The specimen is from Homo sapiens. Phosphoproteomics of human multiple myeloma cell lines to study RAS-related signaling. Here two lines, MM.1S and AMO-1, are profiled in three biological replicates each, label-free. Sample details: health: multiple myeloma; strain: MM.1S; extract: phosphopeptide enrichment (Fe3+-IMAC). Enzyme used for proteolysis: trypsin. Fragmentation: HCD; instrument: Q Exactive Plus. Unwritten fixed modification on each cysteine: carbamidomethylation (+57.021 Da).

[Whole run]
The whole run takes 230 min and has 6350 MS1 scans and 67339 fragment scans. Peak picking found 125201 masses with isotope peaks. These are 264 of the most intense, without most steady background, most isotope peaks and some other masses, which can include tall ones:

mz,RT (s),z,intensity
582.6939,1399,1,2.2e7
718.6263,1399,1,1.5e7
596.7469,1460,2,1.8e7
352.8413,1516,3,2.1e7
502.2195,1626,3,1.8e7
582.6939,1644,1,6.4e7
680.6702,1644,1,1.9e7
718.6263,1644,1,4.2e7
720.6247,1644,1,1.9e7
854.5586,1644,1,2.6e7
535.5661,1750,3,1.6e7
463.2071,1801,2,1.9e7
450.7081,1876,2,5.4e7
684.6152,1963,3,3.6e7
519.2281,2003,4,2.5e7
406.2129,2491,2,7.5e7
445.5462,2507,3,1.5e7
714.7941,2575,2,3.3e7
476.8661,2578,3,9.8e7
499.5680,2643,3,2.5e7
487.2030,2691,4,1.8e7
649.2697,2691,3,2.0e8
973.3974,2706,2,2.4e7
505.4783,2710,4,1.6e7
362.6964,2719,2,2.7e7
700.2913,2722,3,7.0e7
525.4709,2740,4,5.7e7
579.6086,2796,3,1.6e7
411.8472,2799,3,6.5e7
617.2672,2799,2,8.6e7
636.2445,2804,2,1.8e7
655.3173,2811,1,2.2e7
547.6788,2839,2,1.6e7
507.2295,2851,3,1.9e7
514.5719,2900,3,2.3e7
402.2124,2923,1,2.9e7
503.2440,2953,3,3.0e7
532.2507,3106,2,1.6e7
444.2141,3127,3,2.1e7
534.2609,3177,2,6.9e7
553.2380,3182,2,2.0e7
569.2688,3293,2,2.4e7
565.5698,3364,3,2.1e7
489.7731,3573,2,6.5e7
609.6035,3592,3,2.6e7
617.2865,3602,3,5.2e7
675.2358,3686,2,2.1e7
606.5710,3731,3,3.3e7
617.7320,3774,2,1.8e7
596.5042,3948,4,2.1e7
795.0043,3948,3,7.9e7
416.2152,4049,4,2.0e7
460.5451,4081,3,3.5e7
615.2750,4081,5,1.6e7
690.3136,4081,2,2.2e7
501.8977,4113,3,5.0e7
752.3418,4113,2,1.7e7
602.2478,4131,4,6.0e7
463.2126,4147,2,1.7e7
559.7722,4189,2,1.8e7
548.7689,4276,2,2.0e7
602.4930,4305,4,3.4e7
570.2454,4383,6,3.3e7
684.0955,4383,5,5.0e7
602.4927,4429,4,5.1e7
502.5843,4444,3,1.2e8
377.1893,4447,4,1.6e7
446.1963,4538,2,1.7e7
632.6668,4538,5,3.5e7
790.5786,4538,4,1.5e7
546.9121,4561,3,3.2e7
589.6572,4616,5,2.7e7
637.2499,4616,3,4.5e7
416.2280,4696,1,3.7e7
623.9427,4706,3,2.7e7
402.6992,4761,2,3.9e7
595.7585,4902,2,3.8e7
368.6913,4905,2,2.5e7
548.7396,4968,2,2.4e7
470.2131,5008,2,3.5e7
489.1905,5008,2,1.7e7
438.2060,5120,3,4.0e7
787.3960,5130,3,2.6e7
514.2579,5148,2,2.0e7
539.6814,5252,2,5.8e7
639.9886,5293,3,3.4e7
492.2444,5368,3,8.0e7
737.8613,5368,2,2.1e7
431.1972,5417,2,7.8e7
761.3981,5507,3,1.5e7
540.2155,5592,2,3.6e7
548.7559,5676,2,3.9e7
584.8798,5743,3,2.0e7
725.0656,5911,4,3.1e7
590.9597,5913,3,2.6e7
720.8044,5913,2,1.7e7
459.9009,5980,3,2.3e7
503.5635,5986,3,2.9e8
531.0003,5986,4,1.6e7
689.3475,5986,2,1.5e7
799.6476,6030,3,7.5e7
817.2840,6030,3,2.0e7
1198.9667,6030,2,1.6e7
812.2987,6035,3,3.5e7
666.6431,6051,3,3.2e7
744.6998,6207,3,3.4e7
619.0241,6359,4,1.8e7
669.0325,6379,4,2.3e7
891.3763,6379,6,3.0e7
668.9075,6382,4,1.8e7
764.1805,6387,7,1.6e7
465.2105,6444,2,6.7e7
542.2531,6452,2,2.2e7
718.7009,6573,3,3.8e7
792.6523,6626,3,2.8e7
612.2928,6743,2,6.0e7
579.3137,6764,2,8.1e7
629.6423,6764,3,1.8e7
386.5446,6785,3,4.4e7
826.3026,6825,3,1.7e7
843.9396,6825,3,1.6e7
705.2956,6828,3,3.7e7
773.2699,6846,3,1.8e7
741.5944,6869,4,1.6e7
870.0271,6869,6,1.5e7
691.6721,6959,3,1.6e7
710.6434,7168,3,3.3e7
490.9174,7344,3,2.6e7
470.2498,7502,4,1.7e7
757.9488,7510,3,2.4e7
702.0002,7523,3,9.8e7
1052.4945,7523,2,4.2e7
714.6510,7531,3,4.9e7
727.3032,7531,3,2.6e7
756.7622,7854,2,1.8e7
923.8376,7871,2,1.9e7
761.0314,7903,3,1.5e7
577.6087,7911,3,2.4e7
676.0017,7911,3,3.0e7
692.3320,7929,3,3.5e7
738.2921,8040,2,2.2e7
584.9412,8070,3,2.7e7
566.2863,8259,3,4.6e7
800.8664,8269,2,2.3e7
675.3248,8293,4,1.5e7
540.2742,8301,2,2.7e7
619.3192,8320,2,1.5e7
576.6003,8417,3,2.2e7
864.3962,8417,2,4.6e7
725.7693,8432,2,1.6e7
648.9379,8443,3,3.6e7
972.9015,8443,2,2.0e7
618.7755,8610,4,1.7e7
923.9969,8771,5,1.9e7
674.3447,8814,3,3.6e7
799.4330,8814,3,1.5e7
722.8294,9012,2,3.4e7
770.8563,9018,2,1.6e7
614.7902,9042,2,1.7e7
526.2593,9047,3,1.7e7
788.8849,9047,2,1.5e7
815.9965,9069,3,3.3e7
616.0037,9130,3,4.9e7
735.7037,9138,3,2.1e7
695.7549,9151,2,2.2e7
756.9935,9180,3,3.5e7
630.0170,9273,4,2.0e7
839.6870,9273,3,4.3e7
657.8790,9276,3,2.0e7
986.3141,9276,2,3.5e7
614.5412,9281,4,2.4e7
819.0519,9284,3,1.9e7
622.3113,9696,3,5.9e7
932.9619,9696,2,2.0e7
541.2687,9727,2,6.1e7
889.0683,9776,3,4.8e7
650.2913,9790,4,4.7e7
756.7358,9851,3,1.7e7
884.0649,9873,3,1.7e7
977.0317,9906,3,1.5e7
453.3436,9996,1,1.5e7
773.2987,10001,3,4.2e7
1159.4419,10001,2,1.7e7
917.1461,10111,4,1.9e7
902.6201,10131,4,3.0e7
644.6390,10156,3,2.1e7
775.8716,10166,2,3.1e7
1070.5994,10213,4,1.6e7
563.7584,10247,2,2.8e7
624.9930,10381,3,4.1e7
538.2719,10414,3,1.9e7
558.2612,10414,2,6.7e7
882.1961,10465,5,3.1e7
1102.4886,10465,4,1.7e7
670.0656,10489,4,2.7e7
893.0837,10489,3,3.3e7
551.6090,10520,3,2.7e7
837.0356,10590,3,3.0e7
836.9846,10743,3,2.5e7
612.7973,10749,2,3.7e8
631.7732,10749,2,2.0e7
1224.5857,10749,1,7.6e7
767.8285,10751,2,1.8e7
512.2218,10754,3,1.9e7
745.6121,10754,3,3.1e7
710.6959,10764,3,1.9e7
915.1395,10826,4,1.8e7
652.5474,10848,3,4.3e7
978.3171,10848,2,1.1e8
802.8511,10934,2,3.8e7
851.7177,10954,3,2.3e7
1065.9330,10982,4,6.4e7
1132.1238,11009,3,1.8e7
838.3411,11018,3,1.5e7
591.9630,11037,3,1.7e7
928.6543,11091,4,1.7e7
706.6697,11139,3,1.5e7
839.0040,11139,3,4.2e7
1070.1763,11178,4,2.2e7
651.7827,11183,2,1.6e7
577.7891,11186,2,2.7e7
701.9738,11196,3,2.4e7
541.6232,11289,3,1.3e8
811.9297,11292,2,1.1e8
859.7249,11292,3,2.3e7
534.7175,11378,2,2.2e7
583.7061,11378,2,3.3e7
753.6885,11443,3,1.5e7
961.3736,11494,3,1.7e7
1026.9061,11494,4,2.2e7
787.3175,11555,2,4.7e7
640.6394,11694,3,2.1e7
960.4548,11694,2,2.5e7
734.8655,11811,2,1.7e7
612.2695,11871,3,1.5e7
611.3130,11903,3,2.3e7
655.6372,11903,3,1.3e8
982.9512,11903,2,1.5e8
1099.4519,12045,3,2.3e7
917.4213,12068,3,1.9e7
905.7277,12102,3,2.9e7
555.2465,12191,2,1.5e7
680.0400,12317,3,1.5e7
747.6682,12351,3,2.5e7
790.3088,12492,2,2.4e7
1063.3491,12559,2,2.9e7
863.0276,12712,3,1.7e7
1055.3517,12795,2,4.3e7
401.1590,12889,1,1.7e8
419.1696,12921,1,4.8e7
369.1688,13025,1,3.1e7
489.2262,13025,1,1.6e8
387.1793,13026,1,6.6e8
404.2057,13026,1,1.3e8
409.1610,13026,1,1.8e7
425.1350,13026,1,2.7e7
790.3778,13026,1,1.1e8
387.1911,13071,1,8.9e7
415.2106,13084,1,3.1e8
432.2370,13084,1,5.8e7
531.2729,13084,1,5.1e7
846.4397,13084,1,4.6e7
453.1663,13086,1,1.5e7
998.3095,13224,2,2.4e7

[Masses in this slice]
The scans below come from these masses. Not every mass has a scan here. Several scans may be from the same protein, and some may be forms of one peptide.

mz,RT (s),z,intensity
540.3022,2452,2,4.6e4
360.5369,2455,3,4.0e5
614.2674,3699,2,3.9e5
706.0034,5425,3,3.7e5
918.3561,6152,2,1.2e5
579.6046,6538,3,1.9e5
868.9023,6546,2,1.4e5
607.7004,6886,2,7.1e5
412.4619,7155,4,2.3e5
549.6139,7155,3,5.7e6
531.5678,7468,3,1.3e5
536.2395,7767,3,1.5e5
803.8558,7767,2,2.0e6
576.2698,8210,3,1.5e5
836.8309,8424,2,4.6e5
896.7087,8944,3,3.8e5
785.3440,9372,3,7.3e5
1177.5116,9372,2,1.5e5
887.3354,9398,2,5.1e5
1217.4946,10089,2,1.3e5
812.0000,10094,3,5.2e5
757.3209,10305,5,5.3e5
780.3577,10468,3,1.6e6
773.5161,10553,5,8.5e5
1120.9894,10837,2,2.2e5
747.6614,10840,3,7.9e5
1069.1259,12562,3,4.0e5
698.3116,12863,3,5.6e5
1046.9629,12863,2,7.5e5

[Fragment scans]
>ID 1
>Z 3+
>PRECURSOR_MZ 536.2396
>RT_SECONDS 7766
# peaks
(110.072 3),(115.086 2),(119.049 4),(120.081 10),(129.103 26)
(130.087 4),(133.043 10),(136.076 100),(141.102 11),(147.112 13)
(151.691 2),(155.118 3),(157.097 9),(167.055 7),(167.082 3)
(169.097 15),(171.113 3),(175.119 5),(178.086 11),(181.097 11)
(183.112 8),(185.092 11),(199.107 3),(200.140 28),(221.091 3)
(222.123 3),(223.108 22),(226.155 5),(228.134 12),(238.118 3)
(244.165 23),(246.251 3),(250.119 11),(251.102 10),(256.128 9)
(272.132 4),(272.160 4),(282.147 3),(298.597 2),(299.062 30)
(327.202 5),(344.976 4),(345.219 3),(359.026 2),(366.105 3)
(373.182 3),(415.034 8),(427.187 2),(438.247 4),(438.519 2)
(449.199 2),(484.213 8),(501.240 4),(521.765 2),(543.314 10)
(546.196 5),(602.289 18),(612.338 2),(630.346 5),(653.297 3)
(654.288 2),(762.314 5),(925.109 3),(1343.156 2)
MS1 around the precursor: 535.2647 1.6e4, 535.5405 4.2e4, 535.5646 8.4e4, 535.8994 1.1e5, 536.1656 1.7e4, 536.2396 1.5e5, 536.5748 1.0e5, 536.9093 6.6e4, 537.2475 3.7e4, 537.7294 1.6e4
Proposed peptides:
#1 YSPTS[Phospho]PTYSPTTPK, 80%
#2 YSPTSPTY[Phospho]SPTTPK, 5%
#3 YSPTSPT[Phospho]YSPTTPK, 5%
Same sequence; the site is what is uncertain.
Assigned peaks (top candidate): 147.112 y1, 244.165 y2, 543.314 y5, 272.160 y5²⁺, 630.346 y6, 251.102 b2, 449.199 b4, 129.103 y1-H2O, 130.087 y1-NH3, 226.155 y2-H2O, 327.202 y3-H2O, 612.338 y6-H2O, 223.108 a2, 366.105 int PTS[Phospho], 136.076 immonium Y

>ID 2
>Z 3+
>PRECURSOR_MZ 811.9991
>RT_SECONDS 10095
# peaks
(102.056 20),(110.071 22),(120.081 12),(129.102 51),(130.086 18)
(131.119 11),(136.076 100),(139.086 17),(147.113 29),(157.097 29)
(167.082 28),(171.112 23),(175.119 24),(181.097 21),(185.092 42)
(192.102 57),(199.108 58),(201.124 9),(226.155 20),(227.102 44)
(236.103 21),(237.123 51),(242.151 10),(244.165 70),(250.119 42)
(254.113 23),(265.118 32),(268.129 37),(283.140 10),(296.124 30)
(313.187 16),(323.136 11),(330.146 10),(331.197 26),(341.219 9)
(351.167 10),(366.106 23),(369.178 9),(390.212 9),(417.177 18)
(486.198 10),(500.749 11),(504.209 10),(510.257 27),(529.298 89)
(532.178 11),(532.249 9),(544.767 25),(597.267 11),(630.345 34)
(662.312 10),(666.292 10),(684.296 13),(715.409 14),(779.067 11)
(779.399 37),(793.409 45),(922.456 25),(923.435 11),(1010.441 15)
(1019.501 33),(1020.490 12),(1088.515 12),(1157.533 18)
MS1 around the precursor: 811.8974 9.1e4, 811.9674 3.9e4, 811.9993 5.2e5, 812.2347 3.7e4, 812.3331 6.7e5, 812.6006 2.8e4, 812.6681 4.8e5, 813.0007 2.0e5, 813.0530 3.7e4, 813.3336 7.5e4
Proposed peptides:
#1 YTPTS[Phospho]PSYSPSS[Phospho]PEYTPTSPK, 35%
#2 YTPTSPSYS[Phospho]PSS[Phospho]PEYTPTSPK, 25%
#3 YTPTSPSYSPS[Phospho]S[Phospho]PEYTPTSPK, 10%
#4 YTPTSPS[Phospho]YSPSS[Phospho]PEYTPTSPK, 5%
#5 none of these, 25%
Same sequence; the site is what is uncertain.
Assigned peaks (top candidate): 147.113 y1, 244.165 y2, 331.197 y3, 529.298 y5, 630.345 y6, 793.409 y7, 922.456 y8, 1019.501 y9, 510.257 y9²⁺, 265.118 b2, 129.102 y1-H2O, 130.086 y1-NH3, 226.155 y2-H2O, 313.187 y3-H2O, 157.097 y3-H2O²⁺, 544.767 y10-H3PO4²⁺, 237.123 a2, 167.082 int PS-H2O, 171.112 int TP-CO, 181.097 int TP-H2O, 185.092 int PS, 199.108 int TP, 227.102 int PE, 366.106 int PTS[Phospho], 102.056 immonium E, 136.076 immonium Y

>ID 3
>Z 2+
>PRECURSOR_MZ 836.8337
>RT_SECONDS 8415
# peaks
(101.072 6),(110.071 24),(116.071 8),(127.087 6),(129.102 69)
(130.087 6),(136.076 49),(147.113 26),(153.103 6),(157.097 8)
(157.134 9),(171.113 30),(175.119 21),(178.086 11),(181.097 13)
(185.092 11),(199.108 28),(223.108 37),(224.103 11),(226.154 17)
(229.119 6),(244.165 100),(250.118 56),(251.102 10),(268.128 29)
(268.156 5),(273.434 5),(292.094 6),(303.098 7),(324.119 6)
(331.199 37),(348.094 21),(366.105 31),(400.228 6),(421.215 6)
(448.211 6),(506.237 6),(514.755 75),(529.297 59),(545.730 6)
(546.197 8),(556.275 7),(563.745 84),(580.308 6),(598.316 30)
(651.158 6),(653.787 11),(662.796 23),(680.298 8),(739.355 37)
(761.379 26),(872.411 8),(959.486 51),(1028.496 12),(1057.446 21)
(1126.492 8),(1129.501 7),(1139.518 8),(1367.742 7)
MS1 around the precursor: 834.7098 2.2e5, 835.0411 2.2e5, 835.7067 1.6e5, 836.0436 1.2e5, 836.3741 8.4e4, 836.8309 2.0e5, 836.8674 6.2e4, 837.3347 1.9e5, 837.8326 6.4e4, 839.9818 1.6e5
Proposed peptides:
#1 YSPTS[Phospho]PTYS[Phospho]PTSPK, 98%
Assigned peaks: 147.113 y1, 244.165 y2, 331.199 y3, 529.297 y5, 251.102 b2, 129.102 y1-H2O, 130.087 y1-NH3, 226.154 y2-H2O, 598.316 y6-H3PO4, 761.379 y7-H3PO4, 959.486 y9-H3PO4, 563.745 y10-H3PO4²⁺, 662.796 y12-H3PO4²⁺, 223.108 a2, 157.097 int SP-CO, 171.113 int PT-CO, 181.097 int PT-H2O, 185.092 int SP, 199.108 int PT, 348.094 int PTS[Phospho]-H2O, 366.105 int PTS[Phospho], 136.076 immonium Y

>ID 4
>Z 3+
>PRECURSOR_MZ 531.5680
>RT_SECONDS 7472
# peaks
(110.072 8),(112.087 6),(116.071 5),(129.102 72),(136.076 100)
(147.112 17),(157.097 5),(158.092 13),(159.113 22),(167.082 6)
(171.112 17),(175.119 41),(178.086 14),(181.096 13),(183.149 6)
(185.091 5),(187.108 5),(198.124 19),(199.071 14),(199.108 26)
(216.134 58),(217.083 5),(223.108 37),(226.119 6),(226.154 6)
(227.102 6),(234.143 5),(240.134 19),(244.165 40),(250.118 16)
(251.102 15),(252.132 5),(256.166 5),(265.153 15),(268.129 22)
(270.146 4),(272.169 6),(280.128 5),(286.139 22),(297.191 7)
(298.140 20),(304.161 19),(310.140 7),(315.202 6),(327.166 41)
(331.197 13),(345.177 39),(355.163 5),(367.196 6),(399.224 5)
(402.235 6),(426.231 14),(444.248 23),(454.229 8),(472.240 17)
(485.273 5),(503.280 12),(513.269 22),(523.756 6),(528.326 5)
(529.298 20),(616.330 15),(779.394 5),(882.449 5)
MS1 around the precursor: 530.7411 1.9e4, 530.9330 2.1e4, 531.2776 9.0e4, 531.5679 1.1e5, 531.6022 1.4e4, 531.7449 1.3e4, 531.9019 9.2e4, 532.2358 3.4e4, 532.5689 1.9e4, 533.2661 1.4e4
Against scan 3, this peptide measures about 79.97 Da lighter. The peaks in common include scan 3's b2, y1, y2, y3 and y5.
Proposed peptides:
#1 YSPTS[Phospho]PTYSPTSPK, 80%
#2 YSPTSPT[Phospho]YSPTSPK, 15%
Same sequence; the site is what is uncertain.
Assigned peaks (top candidate): 147.112 y1, 244.165 y2, 331.197 y3, 529.298 y5, 265.153 y5²⁺, 616.330 y6, 779.394 y7, 251.102 b2, 129.102 y1-H2O, 226.154 y2-H2O, 157.097 y3-H2O²⁺, 523.756 y10-H3PO4²⁺, 223.108 a2, 268.129 int SPT-H2O, 286.139 int SPT, 136.076 immonium Y

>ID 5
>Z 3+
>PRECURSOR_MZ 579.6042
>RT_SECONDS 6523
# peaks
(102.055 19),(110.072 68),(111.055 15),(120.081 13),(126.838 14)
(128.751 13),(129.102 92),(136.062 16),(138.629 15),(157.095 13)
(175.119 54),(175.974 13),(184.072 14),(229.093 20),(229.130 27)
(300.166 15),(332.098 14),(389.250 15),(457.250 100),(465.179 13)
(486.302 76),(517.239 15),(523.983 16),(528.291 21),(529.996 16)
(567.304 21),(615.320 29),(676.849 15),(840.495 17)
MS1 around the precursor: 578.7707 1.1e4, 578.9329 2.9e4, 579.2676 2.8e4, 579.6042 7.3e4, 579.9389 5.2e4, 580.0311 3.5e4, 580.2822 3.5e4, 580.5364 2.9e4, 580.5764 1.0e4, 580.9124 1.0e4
Proposed peptides:
#1 T[Phospho]PSTVTLNNNSAPANR, 40%
#2 TPS[Phospho]TVTLNNNSAPANR, 20%
#3 TPSTVT[Phospho]LNNNSAPANR, 15%
#4 TPST[Phospho]VTLNNNSAPANR, 10%
Same sequence; the site is what is uncertain.
Assigned peaks (top candidate): 175.119 y1, 457.250 y4, 229.130 y4²⁺, 528.291 y5, 615.320 y6

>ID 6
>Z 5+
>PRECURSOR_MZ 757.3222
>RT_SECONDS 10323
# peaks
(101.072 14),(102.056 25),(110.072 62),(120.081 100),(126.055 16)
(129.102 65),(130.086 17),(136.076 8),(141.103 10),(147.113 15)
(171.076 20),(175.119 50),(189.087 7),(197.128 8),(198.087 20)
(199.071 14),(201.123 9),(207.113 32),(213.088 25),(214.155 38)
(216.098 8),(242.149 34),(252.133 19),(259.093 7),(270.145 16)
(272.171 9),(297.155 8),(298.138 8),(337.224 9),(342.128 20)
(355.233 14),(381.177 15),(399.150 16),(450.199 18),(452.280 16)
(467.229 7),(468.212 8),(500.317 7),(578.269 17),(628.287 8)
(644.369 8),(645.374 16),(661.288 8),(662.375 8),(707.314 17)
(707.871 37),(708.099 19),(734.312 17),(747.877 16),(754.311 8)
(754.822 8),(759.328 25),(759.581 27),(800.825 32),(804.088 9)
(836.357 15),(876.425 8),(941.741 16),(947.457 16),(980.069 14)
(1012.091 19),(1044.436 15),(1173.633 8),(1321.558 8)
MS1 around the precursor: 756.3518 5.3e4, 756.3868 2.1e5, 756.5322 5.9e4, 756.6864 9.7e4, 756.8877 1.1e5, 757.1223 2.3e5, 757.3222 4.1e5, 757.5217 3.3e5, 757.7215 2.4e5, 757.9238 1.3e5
Proposed peptides:
#1 QSVTSFPDADAFHHQVHDDDLLS[Phospho]SSEEECKDR selected as M+1, 25%
#2 QSVTSFPDADAFHHQVHDDDLLSSS[Phospho]EEECKDR selected as M+1, 20%
#3 QSVTSFPDADAFHHQVHDDDLLSS[Phospho]SEEECKDR selected as M+1, 15%
#4 none of these, 40%
Same sequence; the site is what is uncertain.
Assigned peaks (top candidate): 175.119 y1, 578.269 y4, 707.314 y5, 836.357 y6, 216.098 b2, 1321.558 y11-H3PO4, 661.288 y11-H3PO4²⁺, 198.087 b2-H2O, 199.071 b2-NH3, 297.155 b3-H2O, 298.138 b3-NH3, 101.072 a1, 399.150 int PDAD, 102.056 immonium E, 110.072 immonium H, 120.081 immonium F

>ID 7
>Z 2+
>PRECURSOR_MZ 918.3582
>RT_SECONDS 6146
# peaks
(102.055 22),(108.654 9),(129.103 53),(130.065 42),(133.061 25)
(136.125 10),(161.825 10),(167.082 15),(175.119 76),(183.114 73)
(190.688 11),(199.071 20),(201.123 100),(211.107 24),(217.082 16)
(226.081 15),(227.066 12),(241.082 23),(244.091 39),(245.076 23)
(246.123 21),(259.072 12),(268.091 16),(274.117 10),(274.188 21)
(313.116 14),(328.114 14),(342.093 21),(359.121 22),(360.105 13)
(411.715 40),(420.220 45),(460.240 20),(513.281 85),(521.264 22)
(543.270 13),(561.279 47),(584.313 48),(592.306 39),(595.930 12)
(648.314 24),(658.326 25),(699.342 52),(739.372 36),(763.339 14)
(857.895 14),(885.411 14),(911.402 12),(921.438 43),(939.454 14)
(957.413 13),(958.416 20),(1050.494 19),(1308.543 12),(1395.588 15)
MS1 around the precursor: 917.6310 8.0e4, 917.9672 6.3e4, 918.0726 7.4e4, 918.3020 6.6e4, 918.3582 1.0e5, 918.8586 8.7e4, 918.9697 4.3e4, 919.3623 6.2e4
Proposed peptides:
#1 SWS[Phospho]SEEESNQATGTSR, 45%
#2 S[Phospho]WSSEEESNQATGTSR, 35%
#3 SWSS[Phospho]EEESNQATGTSR, 20%
Same sequence; the site is what is uncertain.
Assigned peaks (top candidate): 175.119 y1, 420.220 y4, 521.264 y5, 592.306 y6, 921.438 y9, 1050.494 y10, 1308.543 y12, 1395.588 y13, 274.117 b2, 246.123 a2, 102.055 immonium E

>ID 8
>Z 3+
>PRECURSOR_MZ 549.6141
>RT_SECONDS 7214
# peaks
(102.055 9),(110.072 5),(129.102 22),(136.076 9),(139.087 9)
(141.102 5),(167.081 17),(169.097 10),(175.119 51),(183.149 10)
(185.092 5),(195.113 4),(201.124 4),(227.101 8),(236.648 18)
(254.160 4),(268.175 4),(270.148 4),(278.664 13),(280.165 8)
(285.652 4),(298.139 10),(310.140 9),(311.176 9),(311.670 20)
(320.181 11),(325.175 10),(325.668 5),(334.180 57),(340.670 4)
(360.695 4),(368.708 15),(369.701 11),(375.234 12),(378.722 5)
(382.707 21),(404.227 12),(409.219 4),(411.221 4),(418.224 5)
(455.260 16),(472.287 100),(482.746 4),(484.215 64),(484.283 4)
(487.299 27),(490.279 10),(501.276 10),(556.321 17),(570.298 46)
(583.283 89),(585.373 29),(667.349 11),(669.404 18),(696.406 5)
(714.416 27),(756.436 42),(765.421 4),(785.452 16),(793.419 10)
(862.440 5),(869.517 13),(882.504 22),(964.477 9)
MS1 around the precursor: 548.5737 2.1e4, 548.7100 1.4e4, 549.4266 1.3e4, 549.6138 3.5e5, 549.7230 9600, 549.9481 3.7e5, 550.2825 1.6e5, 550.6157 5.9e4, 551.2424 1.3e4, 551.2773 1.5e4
Proposed peptides:
#1 KRSES[Phospho]PPAELPSLR, 98%
Assigned peaks: 175.119 y1, 375.234 y3, 472.287 y4, 236.648 y4²⁺, 585.373 y5, 714.416 y6, 785.452 y7, 882.504 y8, 490.279 y9²⁺, 501.276 b4, 455.260 y4-NH3, 696.406 y6-H2O, 268.175 b2-NH3, 570.298 b5-H3PO4, 285.652 b5-H3PO4²⁺, 667.349 b6-H3PO4, 334.180 b6-H3PO4²⁺, 382.707 b7-H3PO4²⁺, 418.224 b8-H3PO4²⁺, 964.477 b9-H3PO4, 482.746 b9-H3PO4²⁺, 141.102 int PA-CO, 167.081 int PS-H2O, 169.097 int PA, 185.092 int PS, 195.113 int PP, 201.124 int SL, 298.139 int PAE, 411.221 int PAEL, 102.055 immonium E

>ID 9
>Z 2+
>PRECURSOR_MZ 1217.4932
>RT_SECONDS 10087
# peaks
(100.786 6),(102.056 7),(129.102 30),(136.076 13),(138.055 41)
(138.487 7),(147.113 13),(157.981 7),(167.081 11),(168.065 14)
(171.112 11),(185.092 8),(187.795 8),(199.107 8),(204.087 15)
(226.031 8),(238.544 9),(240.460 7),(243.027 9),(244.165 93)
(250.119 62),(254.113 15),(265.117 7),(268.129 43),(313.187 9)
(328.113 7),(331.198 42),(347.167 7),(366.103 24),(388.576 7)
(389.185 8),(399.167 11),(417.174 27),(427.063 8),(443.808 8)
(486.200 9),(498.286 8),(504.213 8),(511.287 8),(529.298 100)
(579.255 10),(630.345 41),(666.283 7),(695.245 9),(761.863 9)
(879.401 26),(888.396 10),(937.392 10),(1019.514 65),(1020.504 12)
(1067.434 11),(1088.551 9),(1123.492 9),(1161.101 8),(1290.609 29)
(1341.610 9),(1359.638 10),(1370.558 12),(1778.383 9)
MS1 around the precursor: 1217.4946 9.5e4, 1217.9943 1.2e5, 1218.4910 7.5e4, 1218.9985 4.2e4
Proposed peptides:
#1 YTPTS[Phospho]PSYS[Phospho]PSSPEYTPTSPK, 80%
#2 YTPTSPS[Phospho]YS[Phospho]PSSPEYTPTSPK, 10%
Same sequence; the site is what is uncertain.
Assigned peaks (top candidate): 147.113 y1, 244.165 y2, 331.198 y3, 529.298 y5, 630.345 y6, 1019.514 y9, 1290.609 y12, 265.117 b2, 129.102 y1-H2O, 313.187 y3-H2O, 511.287 y5-H2O, 1359.638 y13-H3PO4, 761.863 y14-H3PO4²⁺, 937.392 y17-H3PO4²⁺, 167.081 int PS-H2O, 171.112 int TP-CO, 185.092 int PS, 199.107 int TP, 366.103 int PTS[Phospho], 102.056 immonium E, 136.076 immonium Y

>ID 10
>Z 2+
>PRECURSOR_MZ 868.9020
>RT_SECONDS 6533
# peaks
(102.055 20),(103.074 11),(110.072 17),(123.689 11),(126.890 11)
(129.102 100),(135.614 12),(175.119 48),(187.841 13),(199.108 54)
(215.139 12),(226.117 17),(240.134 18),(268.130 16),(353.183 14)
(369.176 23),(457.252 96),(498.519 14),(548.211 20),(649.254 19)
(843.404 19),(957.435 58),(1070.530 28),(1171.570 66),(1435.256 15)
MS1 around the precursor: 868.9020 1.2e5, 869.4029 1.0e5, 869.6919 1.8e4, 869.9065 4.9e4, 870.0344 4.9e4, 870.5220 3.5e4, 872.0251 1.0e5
Proposed peptides:
#1 TPS[Phospho]TVTLNNNSAPANR, 90%
#2 TPST[Phospho]VTLNNNSAPANR, 10%
Same sequence; the site is what is uncertain.
Assigned peaks (top candidate): 175.119 y1, 457.252 y4, 843.404 y8, 957.435 y9, 1070.530 y10, 1171.570 y11, 199.108 b2, 268.130 b3-H3PO4, 369.176 b4-H3PO4, 548.211 b5-H2O, 649.254 b6-H2O, 215.139 int TL, 240.134 int APA

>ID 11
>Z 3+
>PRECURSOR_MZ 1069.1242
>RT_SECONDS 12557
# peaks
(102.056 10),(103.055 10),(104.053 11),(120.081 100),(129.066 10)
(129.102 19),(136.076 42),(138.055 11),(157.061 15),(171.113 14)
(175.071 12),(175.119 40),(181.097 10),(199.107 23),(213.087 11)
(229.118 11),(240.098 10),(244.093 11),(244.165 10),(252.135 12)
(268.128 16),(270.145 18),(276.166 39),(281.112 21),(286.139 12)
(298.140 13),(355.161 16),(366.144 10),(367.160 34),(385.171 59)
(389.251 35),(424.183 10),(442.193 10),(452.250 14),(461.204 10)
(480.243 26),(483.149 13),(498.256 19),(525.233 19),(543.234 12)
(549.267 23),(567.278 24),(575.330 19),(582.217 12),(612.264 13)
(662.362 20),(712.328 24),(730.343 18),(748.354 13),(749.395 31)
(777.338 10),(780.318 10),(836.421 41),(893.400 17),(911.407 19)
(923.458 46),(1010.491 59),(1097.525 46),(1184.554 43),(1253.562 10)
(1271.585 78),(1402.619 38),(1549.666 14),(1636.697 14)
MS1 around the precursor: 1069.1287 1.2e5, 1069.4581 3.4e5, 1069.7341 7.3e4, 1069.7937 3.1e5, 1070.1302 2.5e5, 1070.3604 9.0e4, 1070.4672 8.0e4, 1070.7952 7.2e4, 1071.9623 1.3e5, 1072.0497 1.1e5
Proposed peptides:
#1 SS[Phospho]LDLSYYPTSSSTSFMSSSSSSSSWLTR, 70%
#2 S[Phospho]SLDLSYYPTSSSTSFMSSSSSSSSWLTR, 20%
Same sequence; the site is what is uncertain.
Assigned peaks (top candidate): 175.119 y1, 276.166 y2, 389.251 y3, 575.330 y4, 662.362 y5, 749.395 y6, 836.421 y7, 923.458 y8, 1010.491 y9, 1097.525 y10, 549.267 y10²⁺, 1184.554 y11, 1271.585 y12, 1402.619 y13, 483.149 b4, 157.061 b2-H3PO4, 270.145 b3-H3PO4, 385.171 b4-H3PO4, 498.256 b5-H3PO4, 748.354 b7-H3PO4, 911.407 b8-H3PO4, 171.113 int PT-CO, 175.071 int SS, 181.097 int PT-H2O, 199.107 int PT, 229.118 int LD, 268.128 int PTS-H2O, 286.139 int PTS, 424.183 int YYP, 525.233 int YYPT, 104.053 immonium M, 120.081 immonium F, 136.076 immonium Y

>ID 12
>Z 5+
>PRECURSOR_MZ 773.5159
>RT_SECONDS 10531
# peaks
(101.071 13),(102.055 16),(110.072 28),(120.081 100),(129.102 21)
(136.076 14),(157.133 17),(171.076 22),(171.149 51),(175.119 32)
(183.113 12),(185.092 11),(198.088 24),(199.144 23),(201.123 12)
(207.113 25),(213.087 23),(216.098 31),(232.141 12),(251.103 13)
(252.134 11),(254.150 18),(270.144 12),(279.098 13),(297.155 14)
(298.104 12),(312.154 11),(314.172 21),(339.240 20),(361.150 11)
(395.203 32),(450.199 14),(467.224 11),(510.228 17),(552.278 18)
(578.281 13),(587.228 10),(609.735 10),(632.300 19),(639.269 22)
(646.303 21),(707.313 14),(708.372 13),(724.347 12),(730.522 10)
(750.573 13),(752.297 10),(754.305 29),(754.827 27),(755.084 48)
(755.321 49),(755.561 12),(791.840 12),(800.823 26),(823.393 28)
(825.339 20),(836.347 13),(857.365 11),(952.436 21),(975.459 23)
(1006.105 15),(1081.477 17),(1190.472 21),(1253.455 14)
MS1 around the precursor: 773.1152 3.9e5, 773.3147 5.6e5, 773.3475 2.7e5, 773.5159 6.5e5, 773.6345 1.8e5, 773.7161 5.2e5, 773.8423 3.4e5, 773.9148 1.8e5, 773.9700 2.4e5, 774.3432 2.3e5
Proposed peptides:
#1 QSVTSFPDADAFHHQVHDDDLLS[Phospho]SS[Phospho]EEECKDR selected as M+2, 10%
#2 QSVTS[Phospho]FPDADAFHHQVHDDDLLS[Phospho]SSEEECKDR selected as M+2, 5%
#3 QSVTS[Phospho]FPDADAFHHQVHDDDLLSSS[Phospho]EEECKDR selected as M+2, 5%
#4 QSVTSFPDADAFHHQVHDDDLLSS[Phospho]S[Phospho]EEECKDR selected as M+2, 5%
#5 none of these, 75%
Same sequence; the site is what is uncertain.
Assigned peaks (top candidate): 175.119 y1, 707.313 y5, 836.347 y6, 216.098 b2, 198.088 b2-H2O, 297.155 b3-H2O, 632.300 b6-H2O, 101.071 a1, 102.055 immonium E, 110.072 immonium H, 120.081 immonium F

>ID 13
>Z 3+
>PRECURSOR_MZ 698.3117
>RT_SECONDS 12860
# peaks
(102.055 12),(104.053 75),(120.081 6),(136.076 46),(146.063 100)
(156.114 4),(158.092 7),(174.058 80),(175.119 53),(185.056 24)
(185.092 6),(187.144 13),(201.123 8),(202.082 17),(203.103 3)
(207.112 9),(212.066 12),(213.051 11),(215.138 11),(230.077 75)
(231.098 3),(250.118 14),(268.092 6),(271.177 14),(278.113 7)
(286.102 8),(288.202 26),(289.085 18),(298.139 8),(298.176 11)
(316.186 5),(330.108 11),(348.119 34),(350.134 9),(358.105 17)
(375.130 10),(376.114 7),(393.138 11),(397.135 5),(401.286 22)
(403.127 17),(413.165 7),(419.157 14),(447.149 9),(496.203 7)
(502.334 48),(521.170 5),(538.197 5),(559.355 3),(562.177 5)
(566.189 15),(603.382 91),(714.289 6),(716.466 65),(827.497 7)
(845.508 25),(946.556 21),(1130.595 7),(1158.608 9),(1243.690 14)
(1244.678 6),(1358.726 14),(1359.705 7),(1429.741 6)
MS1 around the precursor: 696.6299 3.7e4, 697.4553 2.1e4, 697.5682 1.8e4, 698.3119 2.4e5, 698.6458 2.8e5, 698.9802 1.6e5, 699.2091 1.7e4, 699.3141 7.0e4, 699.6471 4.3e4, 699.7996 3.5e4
Proposed peptides:
#1 [Acetyl]-MDNYADLS[Phospho]DTELTTLLR, 98%
Assigned peaks: 175.119 y1, 288.202 y2, 401.286 y3, 502.334 y4, 603.382 y5, 716.466 y6, 845.508 y7, 946.556 y8, 174.058 b1, 289.085 b2, 403.127 b3, 566.189 b4, 158.092 y1-NH3, 271.177 y2-NH3, 827.497 y7-H2O, 1130.595 y10-H3PO4, 1243.690 y11-H3PO4, 1358.726 y12-H3PO4, 1429.741 y13-H3PO4, 146.063 a1, 375.130 a3, 538.197 a4, 185.092 int TT-H2O, 187.144 int LT-CO, 202.082 int DN-CO, 203.103 int TT, 215.138 int LT, 230.077 int DN, 231.098 int TE, 250.118 int NY-CO, 278.113 int NY, 298.176 int LTT-H2O, 316.186 int LTT, 350.134 int YAD, 393.138 int DNY, 102.055 immonium E, 104.053 immonium M, 136.076 immonium Y

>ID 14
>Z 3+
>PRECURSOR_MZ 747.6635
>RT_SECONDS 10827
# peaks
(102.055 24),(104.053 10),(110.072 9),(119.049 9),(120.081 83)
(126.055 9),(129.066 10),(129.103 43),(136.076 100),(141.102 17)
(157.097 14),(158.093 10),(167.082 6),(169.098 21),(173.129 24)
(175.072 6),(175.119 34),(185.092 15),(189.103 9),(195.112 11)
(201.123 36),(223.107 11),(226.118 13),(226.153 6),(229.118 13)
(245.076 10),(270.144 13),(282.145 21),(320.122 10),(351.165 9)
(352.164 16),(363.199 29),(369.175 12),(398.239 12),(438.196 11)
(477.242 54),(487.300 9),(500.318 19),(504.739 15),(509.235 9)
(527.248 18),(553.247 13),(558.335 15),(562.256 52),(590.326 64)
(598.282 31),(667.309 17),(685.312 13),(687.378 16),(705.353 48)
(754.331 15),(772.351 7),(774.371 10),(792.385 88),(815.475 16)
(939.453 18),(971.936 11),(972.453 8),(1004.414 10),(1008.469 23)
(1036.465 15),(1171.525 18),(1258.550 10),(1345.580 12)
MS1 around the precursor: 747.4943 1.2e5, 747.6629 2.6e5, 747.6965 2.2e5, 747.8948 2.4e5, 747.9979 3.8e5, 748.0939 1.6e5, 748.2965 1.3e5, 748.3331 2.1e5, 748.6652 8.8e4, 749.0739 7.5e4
Proposed peptides:
#1 LSPPSSSAASSYS[Phospho]FSDLNSTR, 98%
Assigned peaks: 175.119 y1, 363.199 y3, 477.242 y4, 590.326 y5, 705.353 y6, 792.385 y7, 939.453 y8, 201.123 b2, 158.093 y1-NH3, 774.371 y7-H2O, 1008.469 y9-H3PO4, 504.739 y9-H3PO4²⁺, 971.936 y19-H3PO4²⁺, 173.129 a2, 157.097 int SP-CO, 167.082 int SP-H2O, 175.072 int SS, 185.092 int SP, 195.112 int PP, 229.118 int DL, 282.145 int SPP, 369.175 int SPPS, 527.248 int PPSSSA, 120.081 immonium F, 136.076 immonium Y

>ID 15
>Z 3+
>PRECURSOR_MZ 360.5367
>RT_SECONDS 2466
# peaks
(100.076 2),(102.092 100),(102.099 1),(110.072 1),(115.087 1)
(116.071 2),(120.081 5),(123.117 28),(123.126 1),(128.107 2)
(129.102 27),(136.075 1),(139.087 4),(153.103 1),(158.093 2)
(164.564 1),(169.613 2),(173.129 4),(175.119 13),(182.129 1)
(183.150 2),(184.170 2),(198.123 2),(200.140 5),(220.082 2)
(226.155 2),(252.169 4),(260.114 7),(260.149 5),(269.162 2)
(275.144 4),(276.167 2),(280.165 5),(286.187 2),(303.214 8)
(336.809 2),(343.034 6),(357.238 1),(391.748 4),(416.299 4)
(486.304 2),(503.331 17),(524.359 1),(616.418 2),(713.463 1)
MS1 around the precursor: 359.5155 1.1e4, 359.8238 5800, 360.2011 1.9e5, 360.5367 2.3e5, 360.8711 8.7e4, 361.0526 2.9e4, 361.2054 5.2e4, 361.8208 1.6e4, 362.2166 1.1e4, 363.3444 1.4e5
Proposed peptides:
#1 AKS[Phospho]PISLKR, 99%
Assigned peaks: 175.119 y1, 303.214 y2, 416.299 y3, 503.331 y4, 252.169 y4²⁺, 616.418 y5, 713.463 y6, 357.238 y6²⁺, 200.140 b2, 158.093 y1-NH3, 286.187 y2-NH3, 486.304 y4-NH3, 391.748 y7-H3PO4²⁺, 182.129 b2-H2O, 269.162 b3-H3PO4

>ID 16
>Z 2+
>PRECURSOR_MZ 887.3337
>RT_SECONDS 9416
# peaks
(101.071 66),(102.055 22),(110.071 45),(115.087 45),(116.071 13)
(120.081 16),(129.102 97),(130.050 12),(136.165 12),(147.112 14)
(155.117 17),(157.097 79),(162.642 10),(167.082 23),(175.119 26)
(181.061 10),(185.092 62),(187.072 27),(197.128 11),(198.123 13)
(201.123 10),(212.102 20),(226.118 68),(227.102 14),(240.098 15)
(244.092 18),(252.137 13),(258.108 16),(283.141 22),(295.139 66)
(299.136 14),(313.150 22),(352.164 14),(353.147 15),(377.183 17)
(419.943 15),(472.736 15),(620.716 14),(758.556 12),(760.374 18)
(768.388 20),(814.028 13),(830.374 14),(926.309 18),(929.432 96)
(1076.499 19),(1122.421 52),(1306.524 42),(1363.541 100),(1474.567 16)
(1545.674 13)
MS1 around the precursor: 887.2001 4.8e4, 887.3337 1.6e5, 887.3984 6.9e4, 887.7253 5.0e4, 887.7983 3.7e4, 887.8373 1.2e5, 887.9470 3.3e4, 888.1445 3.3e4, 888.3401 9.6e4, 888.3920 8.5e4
Proposed peptides: no reliable match

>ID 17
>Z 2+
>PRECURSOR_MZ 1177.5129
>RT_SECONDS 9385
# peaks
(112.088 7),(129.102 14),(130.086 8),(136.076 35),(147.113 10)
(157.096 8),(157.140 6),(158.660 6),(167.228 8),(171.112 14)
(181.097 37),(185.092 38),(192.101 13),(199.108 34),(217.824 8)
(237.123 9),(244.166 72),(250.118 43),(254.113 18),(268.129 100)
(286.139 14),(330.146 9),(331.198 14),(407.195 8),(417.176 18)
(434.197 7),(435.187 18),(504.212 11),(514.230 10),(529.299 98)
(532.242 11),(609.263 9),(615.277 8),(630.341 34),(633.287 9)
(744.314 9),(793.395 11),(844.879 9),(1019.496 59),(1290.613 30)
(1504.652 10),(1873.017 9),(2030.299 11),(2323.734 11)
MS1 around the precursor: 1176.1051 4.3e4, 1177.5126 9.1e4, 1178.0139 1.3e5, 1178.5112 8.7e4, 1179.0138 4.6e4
Proposed peptides:
#1 YTPTS[Phospho]PSYSPSSPEYTPTSPK, 55%
#2 YTPTSPSYS[Phospho]PSSPEYTPTSPK, 15%
#3 YTPT[Phospho]SPSYSPSSPEYTPTSPK, 5%
#4 YT[Phospho]PTSPSYSPSSPEYTPTSPK, 5%
#5 none of these, 20%
Same sequence; the site is what is uncertain.
Assigned peaks (top candidate): 147.113 y1, 244.166 y2, 331.198 y3, 529.299 y5, 630.341 y6, 793.395 y7, 1019.496 y9, 1290.613 y12, 129.102 y1-H2O, 130.086 y1-NH3, 532.242 b5-H3PO4, 237.123 a2, 157.096 int PS-CO, 171.112 int TP-CO, 181.097 int TP-H2O, 185.092 int PS, 199.108 int TP, 268.129 int PTS-H2O, 286.139 int PTS, 435.187 int PSYS, 136.076 immonium Y

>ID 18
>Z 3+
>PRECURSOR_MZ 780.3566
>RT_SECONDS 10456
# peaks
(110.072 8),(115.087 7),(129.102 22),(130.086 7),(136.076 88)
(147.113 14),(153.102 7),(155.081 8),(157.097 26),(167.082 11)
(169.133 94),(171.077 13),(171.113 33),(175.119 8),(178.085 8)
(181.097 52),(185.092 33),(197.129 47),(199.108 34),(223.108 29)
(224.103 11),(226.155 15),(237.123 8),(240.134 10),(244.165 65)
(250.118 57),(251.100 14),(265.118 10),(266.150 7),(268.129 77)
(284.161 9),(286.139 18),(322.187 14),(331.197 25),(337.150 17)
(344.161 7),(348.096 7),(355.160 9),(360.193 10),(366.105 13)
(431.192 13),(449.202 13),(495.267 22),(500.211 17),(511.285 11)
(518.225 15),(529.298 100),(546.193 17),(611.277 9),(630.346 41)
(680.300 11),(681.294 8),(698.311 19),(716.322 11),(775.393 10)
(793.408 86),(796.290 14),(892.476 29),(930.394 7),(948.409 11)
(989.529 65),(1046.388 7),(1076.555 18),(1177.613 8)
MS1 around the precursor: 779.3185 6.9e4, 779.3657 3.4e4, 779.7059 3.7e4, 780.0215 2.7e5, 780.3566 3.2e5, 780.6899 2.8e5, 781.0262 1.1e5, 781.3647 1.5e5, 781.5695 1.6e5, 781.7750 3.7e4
Proposed peptides:
#1 YSPTS[Phospho]PTYSPTSPVYTPTSPK selected as M+1, 70%
#2 YSPTSPTYS[Phospho]PTSPVYTPTSPK selected as M+1, 15%
#3 YSPTSPT[Phospho]YSPTSPVYTPTSPK selected as M+1, 5%
Same sequence; the site is what is uncertain.
Assigned peaks (top candidate): 147.113 y1, 244.165 y2, 331.197 y3, 529.298 y5, 630.346 y6, 793.408 y7, 892.476 y8, 989.529 y9, 495.267 y9²⁺, 1076.555 y10, 1177.613 y11, 251.100 b2, 449.202 b4, 129.102 y1-H2O, 130.086 y1-NH3, 226.155 y2-H2O, 157.097 y3-H2O²⁺, 511.285 y5-H2O, 775.393 y7-H2O, 431.192 b4-H2O, 518.225 b5-H3PO4, 716.322 b7-H3PO4, 796.290 b7-H2O, 1046.388 b9-H2O, 223.108 a2, 167.082 int SP-H2O, 169.133 int PV-CO, 171.113 int PT-CO, 181.097 int PT-H2O, 185.092 int SP, 197.129 int PV, 199.108 int PT, 237.123 int TY-CO, 265.118 int TY, 266.150 int SPV-H2O, 268.129 int SPT-H2O, 284.161 int SPV, 286.139 int SPT, 348.096 int PTS[Phospho]-H2O, 360.193 int PVY, 366.105 int PTS[Phospho], 136.076 immonium Y

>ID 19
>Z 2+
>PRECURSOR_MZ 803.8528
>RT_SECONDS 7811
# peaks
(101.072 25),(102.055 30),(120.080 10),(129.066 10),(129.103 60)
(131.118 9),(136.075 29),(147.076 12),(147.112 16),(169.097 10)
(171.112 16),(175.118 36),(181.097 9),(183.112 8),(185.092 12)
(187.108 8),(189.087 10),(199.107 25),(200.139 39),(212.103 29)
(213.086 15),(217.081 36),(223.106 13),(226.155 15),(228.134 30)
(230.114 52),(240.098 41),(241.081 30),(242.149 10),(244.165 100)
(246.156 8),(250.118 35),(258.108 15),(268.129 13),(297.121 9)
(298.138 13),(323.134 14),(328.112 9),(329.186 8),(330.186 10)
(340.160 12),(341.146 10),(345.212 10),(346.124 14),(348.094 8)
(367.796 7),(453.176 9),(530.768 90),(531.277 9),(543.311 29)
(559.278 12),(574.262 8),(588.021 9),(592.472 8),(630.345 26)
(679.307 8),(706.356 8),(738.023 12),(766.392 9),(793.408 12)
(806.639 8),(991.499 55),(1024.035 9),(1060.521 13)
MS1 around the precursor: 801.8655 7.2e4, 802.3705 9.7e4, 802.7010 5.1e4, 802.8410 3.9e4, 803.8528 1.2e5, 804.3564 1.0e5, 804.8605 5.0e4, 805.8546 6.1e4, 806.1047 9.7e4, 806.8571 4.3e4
Proposed peptides:
#1 YSPTS[Phospho]PTYSPTTPK, 95%
Assigned peaks: 147.112 y1, 244.165 y2, 345.212 y3, 543.311 y5, 630.345 y6, 793.408 y7, 991.499 y9, 129.103 y1-H2O, 226.155 y2-H2O, 1060.521 y10-H3PO4, 530.768 y10-H3PO4²⁺, 223.106 a2, 136.075 immonium Y

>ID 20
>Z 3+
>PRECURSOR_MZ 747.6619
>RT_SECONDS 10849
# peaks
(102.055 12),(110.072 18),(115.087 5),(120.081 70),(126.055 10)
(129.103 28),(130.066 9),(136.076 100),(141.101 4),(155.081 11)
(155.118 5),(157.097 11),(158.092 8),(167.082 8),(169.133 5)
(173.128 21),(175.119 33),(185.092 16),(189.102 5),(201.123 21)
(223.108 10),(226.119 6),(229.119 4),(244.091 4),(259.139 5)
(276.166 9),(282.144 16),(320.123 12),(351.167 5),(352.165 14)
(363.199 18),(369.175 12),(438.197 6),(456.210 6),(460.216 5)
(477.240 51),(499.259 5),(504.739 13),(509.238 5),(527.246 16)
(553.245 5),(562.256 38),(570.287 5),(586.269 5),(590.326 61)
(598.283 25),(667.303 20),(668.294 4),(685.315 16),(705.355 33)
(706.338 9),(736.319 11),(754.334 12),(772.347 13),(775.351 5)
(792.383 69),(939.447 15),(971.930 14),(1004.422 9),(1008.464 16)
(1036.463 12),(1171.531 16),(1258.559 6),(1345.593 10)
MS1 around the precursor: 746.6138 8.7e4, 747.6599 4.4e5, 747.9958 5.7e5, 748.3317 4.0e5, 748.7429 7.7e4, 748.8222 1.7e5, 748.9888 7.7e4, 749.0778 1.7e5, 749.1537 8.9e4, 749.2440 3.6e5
Same precursor as scan 14 and at about the same time. Recurring here: scan 14's b2, y1, y3, y4, y5, y6, y7 and y8.
Proposed peptides:
#1 LSPPSSSAASSYS[Phospho]FSDLNSTR, 98%
Assigned peaks: 175.119 y1, 276.166 y2, 363.199 y3, 477.240 y4, 590.326 y5, 705.355 y6, 792.383 y7, 939.447 y8, 201.123 b2, 158.092 y1-NH3, 259.139 y2-NH3, 460.216 y4-NH3, 775.351 y7-NH3, 1008.464 y9-H3PO4, 504.739 y9-H3PO4²⁺, 1171.531 y10-H3PO4, 586.269 y10-H3PO4²⁺, 1258.559 y11-H3PO4, 1345.593 y12-H3PO4, 173.128 a2, 157.097 int SP-CO, 167.082 int SP-H2O, 185.092 int SP, 229.119 int DL, 282.144 int SPP, 369.175 int SPPS, 456.210 int PPSSS, 527.246 int PPSSSA, 120.081 immonium F, 136.076 immonium Y

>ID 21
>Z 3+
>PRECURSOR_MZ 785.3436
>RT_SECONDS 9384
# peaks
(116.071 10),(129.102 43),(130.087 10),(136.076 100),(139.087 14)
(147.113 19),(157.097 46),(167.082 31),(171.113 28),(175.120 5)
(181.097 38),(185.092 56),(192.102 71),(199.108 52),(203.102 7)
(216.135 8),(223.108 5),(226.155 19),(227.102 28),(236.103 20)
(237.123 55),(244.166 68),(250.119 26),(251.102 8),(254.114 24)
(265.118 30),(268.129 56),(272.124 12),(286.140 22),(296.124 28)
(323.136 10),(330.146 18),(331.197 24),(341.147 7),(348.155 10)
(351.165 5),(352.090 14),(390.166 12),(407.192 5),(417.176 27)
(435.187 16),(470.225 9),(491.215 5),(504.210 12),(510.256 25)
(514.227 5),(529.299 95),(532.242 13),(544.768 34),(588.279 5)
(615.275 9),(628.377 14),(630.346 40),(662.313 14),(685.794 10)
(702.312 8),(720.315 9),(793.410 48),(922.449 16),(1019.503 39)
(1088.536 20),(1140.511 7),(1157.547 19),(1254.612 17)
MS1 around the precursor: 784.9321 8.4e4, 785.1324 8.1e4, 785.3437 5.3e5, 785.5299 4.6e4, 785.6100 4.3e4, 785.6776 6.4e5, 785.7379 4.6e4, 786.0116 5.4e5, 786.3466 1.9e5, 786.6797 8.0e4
Proposed peptides:
#1 YTPTSPSYSPSS[Phospho]PEYTPTSPK, 95%
Assigned peaks: 147.113 y1, 244.166 y2, 331.197 y3, 529.299 y5, 630.346 y6, 793.410 y7, 922.449 y8, 1019.503 y9, 510.256 y9²⁺, 685.794 y12²⁺, 265.118 b2, 129.102 y1-H2O, 130.087 y1-NH3, 226.155 y2-H2O, 157.097 y3-H2O²⁺, 1088.536 y10-H3PO4, 544.768 y10-H3PO4²⁺, 588.279 y11-H3PO4²⁺, 720.315 y13-H2O²⁺, 532.242 b5-H2O, 237.123 a2, 167.082 int SP-H2O, 171.113 int TP-CO, 181.097 int TP-H2O, 185.092 int SP, 199.108 int TP, 223.108 int SY-CO, 227.102 int PE, 251.102 int SY, 254.114 int SPS-H2O, 268.129 int PTS-H2O, 272.124 int SPS, 286.140 int PTS, 330.146 int PSY-H2O, 348.155 int PSY, 352.090 int PSS[Phospho], 390.166 int PEY, 435.187 int SPSY, 470.225 int PTSPS, 491.215 int PEYT, 136.076 immonium Y

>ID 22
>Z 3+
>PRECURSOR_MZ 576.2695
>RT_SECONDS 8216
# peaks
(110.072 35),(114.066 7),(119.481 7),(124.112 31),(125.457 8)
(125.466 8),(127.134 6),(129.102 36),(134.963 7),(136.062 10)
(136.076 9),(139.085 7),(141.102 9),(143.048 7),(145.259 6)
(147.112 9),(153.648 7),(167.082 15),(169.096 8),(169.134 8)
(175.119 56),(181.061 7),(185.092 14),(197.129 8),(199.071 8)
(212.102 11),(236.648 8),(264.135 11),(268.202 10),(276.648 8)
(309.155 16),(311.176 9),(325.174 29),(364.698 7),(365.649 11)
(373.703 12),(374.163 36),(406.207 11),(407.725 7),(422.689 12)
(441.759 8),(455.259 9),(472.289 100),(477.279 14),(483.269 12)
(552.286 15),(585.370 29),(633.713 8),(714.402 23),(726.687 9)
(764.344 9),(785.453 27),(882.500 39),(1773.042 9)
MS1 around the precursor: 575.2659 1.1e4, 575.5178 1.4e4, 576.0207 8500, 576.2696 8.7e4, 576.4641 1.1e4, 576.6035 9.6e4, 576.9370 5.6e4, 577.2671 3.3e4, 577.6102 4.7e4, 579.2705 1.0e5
Compared with scan 8, this peptide measures about 79.97 Da heavier. Shared peaks include scan 8's y1, y4, y4²⁺, y5, y6, y7 and y8.
Proposed peptides:
#1 KRS[Phospho]ES[Phospho]PPAELPSLR, 99%
Assigned peaks: 175.119 y1, 472.289 y4, 236.648 y4²⁺, 585.370 y5, 714.402 y6, 785.453 y7, 882.500 y8, 441.759 y8²⁺, 455.259 y4-NH3, 483.269 b4-H3PO4, 374.163 b6-H3PO4²⁺, 422.689 b7-H3PO4²⁺, 141.102 int PA-CO, 167.082 int PS-H2O, 169.096 int PA, 185.092 int PS

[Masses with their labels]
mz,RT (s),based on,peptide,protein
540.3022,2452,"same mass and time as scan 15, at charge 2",AKS[Phospho]PISLKR,CARD11
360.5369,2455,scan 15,AKS[Phospho]PISLKR,CARD11
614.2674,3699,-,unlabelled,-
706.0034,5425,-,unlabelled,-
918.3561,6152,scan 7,SWS[Phospho]SEEESNQATGTSR (site uncertain),FBH1
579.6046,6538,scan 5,T[Phospho]PSTVTLNNNSAPANR (site uncertain),KIDINS220
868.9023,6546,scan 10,TPS[Phospho]TVTLNNNSAPANR (site uncertain),KIDINS220
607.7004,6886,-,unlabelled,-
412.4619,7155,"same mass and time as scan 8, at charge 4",KRSES[Phospho]PPAELPSLR,TRIP12
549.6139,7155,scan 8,KRSES[Phospho]PPAELPSLR,TRIP12
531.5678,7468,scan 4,YSPTS[Phospho]PTYSPTSPK (site uncertain),POLR2A
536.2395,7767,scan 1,YSPTS[Phospho]PTYSPTTPK (site uncertain),POLR2A
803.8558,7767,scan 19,YSPTS[Phospho]PTYSPTTPK,POLR2A
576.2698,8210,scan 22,KRS[Phospho]ES[Phospho]PPAELPSLR,TRIP12
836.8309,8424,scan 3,YSPTS[Phospho]PTYS[Phospho]PTSPK,POLR2A
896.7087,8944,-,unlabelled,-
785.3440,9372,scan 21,YTPTSPSYSPSS[Phospho]PEYTPTSPK,POLR2A
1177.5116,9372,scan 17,YTPTS[Phospho]PSYSPSSPEYTPTSPK (site uncertain),POLR2A
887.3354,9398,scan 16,unlabelled,-
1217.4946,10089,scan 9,YTPTS[Phospho]PSYS[Phospho]PSSPEYTPTSPK (site uncertain),POLR2A
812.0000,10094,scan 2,YTPTS[Phospho]PSYSPSS[Phospho]PEYTPTSPK (only a guess),"POLR2A, if the peptide is right"
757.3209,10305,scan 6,QSVTSFPDADAFHHQVHDDDLLS[Phospho]SSEEECKDR selected as M+1 (only a guess),"EMD, if the peptide is right"
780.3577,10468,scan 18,YSPTS[Phospho]PTYSPTSPVYTPTSPK selected as M+1 (site uncertain),POLR2A
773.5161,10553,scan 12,QSVTSFPDADAFHHQVHDDDLLS[Phospho]SS[Phospho]EEECKDR selected as M+2 (only a guess),"EMD, if the peptide is right"
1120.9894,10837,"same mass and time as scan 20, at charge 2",LSPPSSSAASSYS[Phospho]FSDLNSTR,EMD
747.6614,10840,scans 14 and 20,LSPPSSSAASSYS[Phospho]FSDLNSTR,EMD
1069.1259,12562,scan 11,SS[Phospho]LDLSYYPTSSSTSFMSSSSSSSSWLTR (site uncertain),EMD
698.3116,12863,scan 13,[Acetyl]-MDNYADLS[Phospho]DTELTTLLR,EMD
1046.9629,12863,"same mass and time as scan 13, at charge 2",[Acetyl]-MDNYADLS[Phospho]DTELTTLLR,EMD

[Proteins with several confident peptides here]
- Scans 1, 3, 4, 9, 17, 18, 19 and 21: 4 peptides of DNA-directed RNA polymerase II subunit RPB1 (POLR2A, P24928). These scans cover residues 1839-1859 and 1874-1922 of its 1970 residues. Scan 2 may belong here too.
- Scans 11, 13, 14 and 20: 3 peptides of Emerin (EMD, P50402). These scans cover residues 1-17, 48-68 and 175-203 of its 254 residues. Scans 6 and 12 may belong here too.